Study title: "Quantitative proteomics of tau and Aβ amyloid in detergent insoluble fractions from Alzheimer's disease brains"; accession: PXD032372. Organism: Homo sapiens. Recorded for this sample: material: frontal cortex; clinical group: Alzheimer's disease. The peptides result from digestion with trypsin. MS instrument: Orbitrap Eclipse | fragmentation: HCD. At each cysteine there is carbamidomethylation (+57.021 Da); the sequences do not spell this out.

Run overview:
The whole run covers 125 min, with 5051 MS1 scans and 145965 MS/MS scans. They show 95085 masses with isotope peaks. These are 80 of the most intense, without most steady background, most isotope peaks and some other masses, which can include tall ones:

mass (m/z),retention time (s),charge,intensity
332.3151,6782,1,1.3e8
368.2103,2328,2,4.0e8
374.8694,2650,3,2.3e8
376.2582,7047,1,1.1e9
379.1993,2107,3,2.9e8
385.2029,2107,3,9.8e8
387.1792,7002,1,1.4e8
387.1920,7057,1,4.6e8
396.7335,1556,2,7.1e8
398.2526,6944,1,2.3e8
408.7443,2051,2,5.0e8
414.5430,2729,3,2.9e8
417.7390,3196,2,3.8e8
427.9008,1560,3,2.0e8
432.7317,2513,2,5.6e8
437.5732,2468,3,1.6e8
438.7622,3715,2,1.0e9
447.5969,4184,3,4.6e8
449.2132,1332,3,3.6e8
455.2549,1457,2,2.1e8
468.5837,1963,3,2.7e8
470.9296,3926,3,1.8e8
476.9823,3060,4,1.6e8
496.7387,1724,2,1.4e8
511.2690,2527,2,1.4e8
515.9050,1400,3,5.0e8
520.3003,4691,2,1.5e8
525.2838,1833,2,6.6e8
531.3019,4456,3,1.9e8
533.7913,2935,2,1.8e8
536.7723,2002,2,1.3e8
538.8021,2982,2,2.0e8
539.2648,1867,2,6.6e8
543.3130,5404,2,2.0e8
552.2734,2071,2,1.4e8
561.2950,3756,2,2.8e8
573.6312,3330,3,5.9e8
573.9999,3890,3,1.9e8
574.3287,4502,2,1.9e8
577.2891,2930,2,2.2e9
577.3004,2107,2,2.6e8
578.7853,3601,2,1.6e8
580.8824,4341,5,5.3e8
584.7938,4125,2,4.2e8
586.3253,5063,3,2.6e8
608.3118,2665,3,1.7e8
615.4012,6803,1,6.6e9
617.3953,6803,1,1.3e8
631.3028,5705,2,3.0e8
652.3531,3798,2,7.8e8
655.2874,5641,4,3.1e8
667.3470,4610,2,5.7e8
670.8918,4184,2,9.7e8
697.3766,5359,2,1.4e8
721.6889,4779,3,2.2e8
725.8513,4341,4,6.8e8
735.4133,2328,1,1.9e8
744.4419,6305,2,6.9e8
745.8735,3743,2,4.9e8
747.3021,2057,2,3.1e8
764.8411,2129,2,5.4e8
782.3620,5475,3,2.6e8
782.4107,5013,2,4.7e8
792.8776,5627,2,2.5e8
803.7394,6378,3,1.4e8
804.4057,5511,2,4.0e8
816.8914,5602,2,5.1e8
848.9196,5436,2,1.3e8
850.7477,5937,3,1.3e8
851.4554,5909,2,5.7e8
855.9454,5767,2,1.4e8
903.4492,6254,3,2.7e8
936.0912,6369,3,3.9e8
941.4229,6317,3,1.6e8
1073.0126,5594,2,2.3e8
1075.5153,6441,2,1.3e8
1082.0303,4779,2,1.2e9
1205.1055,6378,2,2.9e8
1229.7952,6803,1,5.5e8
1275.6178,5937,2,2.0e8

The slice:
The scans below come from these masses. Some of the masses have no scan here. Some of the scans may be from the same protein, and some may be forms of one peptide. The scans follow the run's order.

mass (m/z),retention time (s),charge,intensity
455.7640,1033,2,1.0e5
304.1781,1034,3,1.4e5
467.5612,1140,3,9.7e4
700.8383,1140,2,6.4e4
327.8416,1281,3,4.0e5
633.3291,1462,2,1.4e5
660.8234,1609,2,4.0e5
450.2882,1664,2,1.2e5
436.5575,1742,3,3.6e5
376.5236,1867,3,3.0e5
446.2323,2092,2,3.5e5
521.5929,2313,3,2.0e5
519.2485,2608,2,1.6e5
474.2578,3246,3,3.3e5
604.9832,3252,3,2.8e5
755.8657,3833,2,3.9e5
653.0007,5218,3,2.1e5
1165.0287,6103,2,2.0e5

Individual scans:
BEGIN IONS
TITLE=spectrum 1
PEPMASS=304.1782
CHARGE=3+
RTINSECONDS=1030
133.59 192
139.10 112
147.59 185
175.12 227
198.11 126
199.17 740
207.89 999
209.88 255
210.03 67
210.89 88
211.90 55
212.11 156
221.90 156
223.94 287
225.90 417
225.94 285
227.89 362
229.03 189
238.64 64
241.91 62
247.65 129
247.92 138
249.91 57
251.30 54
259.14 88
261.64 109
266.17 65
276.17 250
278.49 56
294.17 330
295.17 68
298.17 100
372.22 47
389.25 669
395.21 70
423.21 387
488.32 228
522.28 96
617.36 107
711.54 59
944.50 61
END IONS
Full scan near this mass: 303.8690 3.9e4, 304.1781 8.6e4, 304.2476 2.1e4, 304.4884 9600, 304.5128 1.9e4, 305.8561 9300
Labelled peaks: 175.12 y1, 276.17 y2, 389.25 y3, 488.32 y4, 617.36 y5, 294.17 b2, 147.59 b2++, 423.21 b3, 212.11 b3++, 522.28 b4, 261.64 b4++, 259.14 y2-NH3, 372.22 y3-NH3, 266.17 a2, 395.21 a3, 298.17 prec-H2O+++
Peptide matches:
1) RHEVLTR, probability 99%

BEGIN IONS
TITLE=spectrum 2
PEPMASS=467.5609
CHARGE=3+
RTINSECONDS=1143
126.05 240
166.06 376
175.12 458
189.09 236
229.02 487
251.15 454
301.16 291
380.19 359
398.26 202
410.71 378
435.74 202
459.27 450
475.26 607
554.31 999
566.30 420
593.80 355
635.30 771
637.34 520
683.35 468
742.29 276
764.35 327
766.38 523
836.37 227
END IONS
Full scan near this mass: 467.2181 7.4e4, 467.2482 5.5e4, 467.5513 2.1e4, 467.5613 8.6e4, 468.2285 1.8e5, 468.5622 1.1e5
Labelled peaks: 175.12 y1, 475.26 y4, 635.30 y5, 301.16 b3, 566.30 b6, 637.34 b7, 766.38 b8
Peptide matches:
1) GSRPPAAECATQR, probability 99%

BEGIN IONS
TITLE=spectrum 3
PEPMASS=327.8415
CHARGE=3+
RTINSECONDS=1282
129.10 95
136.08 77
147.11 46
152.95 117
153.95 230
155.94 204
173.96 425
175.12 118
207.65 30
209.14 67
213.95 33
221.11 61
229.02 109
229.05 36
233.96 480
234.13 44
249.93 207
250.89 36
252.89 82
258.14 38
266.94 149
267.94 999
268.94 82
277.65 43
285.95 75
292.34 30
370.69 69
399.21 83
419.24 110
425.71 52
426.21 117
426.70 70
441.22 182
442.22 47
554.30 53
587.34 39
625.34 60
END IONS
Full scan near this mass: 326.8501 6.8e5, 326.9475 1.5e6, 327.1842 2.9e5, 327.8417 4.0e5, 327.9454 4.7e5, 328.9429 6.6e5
Labelled peaks: 175.12 y1, 441.22 y3, 221.11 y3++, 554.30 y4, 277.65 y4++, 625.34 y5, 370.69 y6++, 425.71 y7-H2O++, 426.21 y7-NH3++
Peptide matches:
1) LQDAIHER, probability 99%

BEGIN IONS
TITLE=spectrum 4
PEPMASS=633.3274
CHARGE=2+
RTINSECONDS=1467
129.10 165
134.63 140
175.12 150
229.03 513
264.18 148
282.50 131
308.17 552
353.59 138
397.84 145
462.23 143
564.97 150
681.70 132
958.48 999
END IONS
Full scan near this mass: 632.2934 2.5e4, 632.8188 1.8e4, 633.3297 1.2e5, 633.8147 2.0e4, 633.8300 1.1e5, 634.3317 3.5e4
Labelled peaks: 462.23 y4, 958.48 y9, 308.17 b3, 129.10 y1-H2O
Peptide matches:
1) LGHPALSQEEGK, probability 60%

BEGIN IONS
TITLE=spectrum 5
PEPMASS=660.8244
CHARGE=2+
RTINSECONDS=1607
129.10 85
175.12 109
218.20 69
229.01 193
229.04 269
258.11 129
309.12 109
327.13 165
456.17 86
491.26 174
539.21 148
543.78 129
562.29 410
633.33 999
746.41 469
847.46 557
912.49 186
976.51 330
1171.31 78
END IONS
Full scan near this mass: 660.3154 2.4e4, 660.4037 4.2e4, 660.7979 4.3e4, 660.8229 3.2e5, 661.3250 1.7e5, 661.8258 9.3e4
Labelled peaks: 175.12 y1, 491.26 y4, 562.29 y5, 633.33 y6, 746.41 y7, 847.46 y8, 976.51 y9, 543.78 y10-H2O++, 327.13 b3-H2O, 456.17 b4-H2O, 258.11 int(QE)
Peptide matches:
1) ESQETLAATQSR, probability 99%

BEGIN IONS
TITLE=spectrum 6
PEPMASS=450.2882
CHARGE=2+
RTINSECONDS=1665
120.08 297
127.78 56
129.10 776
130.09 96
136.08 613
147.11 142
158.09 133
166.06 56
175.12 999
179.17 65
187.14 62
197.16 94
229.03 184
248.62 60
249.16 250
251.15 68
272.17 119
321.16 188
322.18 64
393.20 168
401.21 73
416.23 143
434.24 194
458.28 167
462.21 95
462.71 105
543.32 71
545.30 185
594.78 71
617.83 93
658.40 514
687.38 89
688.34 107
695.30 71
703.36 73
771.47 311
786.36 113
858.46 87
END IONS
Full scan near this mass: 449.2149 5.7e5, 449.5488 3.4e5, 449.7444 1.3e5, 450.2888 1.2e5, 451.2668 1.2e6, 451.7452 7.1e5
Labelled peaks: 175.12 y1, 458.28 y4, 545.30 y5, 658.40 y6, 771.47 y7, 158.09 y1-NH3
Peptide matches:
1) KLLSPVSR, probability 99%

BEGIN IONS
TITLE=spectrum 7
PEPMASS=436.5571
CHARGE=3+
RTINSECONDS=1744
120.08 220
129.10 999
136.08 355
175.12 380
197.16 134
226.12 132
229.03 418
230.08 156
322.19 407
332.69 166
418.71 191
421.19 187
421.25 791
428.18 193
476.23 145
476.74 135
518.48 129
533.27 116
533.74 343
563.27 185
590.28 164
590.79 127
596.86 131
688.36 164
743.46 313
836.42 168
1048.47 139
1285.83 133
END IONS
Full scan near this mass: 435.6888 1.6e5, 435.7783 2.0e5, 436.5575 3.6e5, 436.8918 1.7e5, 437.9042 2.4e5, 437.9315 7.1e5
Labelled peaks: 175.12 y1, 322.19 y2, 421.25 y3, 332.69 y5++, 836.42 y7, 418.71 y7++, 476.23 y8++, 533.74 y9++, 590.28 y10++, 1048.47 y9-H2O, 120.08 imm F
Peptide matches:
1) KLDDGDDKVFR, probability 99%

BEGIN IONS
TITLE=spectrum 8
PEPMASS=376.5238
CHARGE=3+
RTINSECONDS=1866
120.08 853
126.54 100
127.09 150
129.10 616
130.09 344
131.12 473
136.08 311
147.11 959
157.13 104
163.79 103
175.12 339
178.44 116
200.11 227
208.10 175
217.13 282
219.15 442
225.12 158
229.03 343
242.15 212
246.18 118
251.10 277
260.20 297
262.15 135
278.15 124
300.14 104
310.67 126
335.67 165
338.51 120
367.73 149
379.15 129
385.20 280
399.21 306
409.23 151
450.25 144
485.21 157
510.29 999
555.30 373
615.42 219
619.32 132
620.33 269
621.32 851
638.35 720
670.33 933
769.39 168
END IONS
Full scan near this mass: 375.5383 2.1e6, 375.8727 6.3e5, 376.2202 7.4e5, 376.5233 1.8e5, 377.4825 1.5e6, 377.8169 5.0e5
Labelled peaks: 175.12 y1, 262.15 y2, 399.21 y3, 200.11 y3++, 555.30 y5, 278.15 y5++, 670.33 y6, 335.67 y6++, 769.39 y7, 385.20 y7++, 338.51 y9+++, 120.08 imm F
Peptide matches:
1) GGPFVDGVHSR, probability 99%

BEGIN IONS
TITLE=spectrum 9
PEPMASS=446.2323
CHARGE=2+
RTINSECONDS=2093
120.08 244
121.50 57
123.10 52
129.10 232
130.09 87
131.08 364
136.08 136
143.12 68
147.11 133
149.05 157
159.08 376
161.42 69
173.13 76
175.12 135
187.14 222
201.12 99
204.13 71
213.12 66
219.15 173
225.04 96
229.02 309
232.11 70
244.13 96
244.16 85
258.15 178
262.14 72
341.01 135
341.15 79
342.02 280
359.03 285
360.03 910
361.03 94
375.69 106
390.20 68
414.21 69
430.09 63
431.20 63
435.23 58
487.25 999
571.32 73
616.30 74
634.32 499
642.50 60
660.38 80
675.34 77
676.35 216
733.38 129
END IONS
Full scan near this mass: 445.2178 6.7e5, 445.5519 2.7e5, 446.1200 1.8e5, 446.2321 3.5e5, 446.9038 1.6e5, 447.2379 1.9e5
Labelled peaks: 147.11 y1, 204.13 y2, 390.20 y4, 487.25 y5, 244.13 y5++, 634.32 y6, 733.38 y7, 159.08 b2, 258.15 b3, 129.10 y1-H2O, 130.09 y1-NH3, 616.30 y6-H2O, 131.08 a2, 341.15 int(PGEG), 431.20 int(FPGE), 120.08 imm F
Peptide matches:
1) SAVFPGEGK, probability 99%

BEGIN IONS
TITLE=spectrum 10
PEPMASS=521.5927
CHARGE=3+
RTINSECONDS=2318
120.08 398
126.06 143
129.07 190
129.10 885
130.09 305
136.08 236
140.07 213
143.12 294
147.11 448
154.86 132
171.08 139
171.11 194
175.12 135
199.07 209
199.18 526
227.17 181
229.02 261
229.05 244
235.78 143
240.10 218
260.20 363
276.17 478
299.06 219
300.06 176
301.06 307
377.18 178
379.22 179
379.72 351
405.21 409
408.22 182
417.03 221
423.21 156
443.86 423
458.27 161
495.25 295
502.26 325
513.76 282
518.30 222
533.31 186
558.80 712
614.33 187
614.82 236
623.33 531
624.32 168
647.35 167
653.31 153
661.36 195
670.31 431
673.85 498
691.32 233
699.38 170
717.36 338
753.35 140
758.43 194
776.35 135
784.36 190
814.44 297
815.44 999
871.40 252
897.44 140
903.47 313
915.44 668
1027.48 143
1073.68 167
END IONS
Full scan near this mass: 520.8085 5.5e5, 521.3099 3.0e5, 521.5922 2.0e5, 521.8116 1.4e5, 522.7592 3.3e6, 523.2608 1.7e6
Labelled peaks: 175.12 y1, 276.17 y2, 405.21 y3, 518.30 y4, 502.26 y8++, 558.80 y9++, 623.33 y10++, 673.85 y11++, 717.36 y12++, 614.33 y10-H2O++, 614.82 y10-NH3++, 199.07 b2-H2O, 1027.48 b9-H2O
Peptide matches:
1) ESTELRAEEIETR, probability 99%

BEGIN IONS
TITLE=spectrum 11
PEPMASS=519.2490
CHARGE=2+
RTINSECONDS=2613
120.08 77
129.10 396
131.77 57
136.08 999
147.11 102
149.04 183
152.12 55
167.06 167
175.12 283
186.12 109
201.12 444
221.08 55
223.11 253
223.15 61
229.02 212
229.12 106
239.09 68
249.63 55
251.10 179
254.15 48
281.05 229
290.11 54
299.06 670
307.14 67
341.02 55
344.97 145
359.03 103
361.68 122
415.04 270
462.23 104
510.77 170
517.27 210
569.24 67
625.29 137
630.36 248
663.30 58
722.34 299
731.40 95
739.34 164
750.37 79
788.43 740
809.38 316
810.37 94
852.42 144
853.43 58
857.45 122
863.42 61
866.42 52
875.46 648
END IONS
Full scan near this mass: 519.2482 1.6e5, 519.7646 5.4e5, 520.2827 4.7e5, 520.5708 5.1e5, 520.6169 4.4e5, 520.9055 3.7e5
Labelled peaks: 175.12 y1, 462.23 y4, 625.29 y5, 722.34 y6, 361.68 y6++, 809.38 y7, 229.12 b2, 223.11 y4-NH3++, 201.12 a2, 136.08 imm Y
Peptide matches:
1) DISPYDATR, probability 99%
Further peaks fit a co-eluting peptide: YSGTLNLDR, charge 2, m/z 519.76; its peaks: 251.10 b2, 517.27 y4, 630.36 y5, 788.43 y7, 875.46 y8

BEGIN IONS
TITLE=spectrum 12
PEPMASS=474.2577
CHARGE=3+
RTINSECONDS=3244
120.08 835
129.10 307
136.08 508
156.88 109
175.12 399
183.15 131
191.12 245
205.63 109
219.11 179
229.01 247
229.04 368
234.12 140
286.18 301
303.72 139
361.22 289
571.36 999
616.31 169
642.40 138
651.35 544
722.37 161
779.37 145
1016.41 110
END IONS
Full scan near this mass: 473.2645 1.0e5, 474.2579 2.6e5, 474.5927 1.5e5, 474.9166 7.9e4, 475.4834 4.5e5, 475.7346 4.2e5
Labelled peaks: 175.12 y1, 361.22 y3, 571.36 y5, 286.18 y5++, 642.40 y6, 616.31 b5, 779.37 b6, 234.12 a2, 120.08 imm F, 136.08 imm Y
Peptide matches:
1) NFKPEYAPISVR, probability 90%

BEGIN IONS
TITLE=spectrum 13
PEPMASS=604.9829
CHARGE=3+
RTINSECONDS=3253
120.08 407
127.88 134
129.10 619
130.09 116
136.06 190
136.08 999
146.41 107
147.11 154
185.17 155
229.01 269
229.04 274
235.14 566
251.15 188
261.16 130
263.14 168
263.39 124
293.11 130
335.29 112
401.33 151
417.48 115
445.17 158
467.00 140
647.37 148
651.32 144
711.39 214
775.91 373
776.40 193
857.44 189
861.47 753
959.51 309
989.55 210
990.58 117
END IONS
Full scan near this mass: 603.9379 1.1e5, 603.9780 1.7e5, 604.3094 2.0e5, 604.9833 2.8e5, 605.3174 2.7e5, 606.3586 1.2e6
Labelled peaks: 147.11 y1, 261.16 y2, 651.32 y6, 861.47 y8, 989.55 y9, 711.39 y13++, 775.91 y14++, 857.44 y15++, 263.14 b2, 129.10 y1-H2O, 130.09 y1-NH3, 235.14 a2, 293.11 int(YE), 120.08 imm F, 136.08 imm Y
Peptide matches:
1) VYEEGFVKPLTTSTNK, probability 99%

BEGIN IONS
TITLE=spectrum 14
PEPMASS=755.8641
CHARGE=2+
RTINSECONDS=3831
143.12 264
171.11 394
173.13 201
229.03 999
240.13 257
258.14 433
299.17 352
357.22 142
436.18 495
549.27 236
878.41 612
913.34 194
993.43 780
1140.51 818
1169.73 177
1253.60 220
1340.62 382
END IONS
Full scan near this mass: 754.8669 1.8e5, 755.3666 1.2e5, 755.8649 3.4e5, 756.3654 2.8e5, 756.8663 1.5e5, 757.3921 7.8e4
Labelled peaks: 436.18 y3, 549.27 y4, 878.41 y7, 993.43 y8, 1140.51 y9, 1340.62 y11, 171.11 b2, 258.14 b3, 240.13 b3-H2O, 143.12 a2
Peptide matches:
1) VASLFDSNQICEK, probability 99%

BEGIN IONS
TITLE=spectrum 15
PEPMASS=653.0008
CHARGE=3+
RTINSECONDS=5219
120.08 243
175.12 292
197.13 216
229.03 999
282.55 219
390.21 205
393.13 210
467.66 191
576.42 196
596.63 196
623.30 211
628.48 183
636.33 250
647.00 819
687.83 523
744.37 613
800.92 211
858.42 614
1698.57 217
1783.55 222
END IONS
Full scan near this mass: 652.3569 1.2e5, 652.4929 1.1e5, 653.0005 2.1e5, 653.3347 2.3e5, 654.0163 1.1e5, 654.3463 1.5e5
Labelled peaks: 175.12 y1, 623.30 y10++, 687.83 y11++, 744.37 y12++, 800.92 y13++, 858.42 y14++, 647.00 prec-H2O+++
Peptide matches:
1) QLDLLELERDAEVEER, probability 90%

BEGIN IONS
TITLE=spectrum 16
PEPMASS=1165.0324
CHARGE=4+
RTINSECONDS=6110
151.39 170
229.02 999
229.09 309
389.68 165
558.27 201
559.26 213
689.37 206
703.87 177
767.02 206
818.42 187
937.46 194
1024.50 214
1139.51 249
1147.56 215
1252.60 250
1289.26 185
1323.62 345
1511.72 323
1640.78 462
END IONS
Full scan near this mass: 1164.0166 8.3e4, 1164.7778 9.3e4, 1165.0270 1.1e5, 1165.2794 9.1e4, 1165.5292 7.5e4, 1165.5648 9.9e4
Labelled peaks: nothing assigned
Peptide matches: no peptide assigned

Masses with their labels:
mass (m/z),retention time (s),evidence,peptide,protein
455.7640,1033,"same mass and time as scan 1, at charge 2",RHEVLTR,RABL3
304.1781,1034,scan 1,RHEVLTR,RABL3
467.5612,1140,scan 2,GSRPPAAECATQR,FARS2
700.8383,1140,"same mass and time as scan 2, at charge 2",GSRPPAAECATQR,FARS2
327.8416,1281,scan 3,LQDAIHER,PPFIA4
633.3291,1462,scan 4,LGHPALSQEEGK (uncertain),"PPFIA4, if the peptide is right"
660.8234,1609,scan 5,ESQETLAATQSR,PPFIA4
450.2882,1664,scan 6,KLLSPVSR,PPFIA4
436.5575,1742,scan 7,KLDDGDDKVFR,PPFIA4
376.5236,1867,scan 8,GGPFVDGVHSR,PPFIA4
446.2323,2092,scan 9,SAVFPGEGK,PLEKHA6
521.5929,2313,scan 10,ESTELRAEEIETR,PPFIA4
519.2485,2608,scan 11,DISPYDATR,PTPN4
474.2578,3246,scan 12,NFKPEYAPISVR,EPM2AIP1
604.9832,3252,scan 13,VYEEGFVKPLTTSTNK,PTPN4
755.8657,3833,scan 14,VASLFDSNQICEK,EPM2AIP1
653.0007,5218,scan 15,QLDLLELERDAEVEER,IGHMBP2
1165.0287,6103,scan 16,unknown,-

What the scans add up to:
- Scans 3, 5, 6, 7, 8 and 10: 6 peptides of Liprin-alpha-4 (PPFIA4, O75335). These scans cover residues 46-65, 498-508, 595-607, 678-685 and 1106-1116 of its 1185 residues. Scan 4 may belong here too.
- Scans 11 and 13: 2 peptides of Tyrosine-protein phosphatase non-receptor type 4 (PTPN4, P29074). These scans cover residues 687-695 and 911-926 of its 926 residues.
- Scans 12 and 14: 2 peptides of EPM2A-interacting protein 1 (EPM2AIP1, Q7L775). These scans cover residues 493-504 and 547-559 of its 607 residues.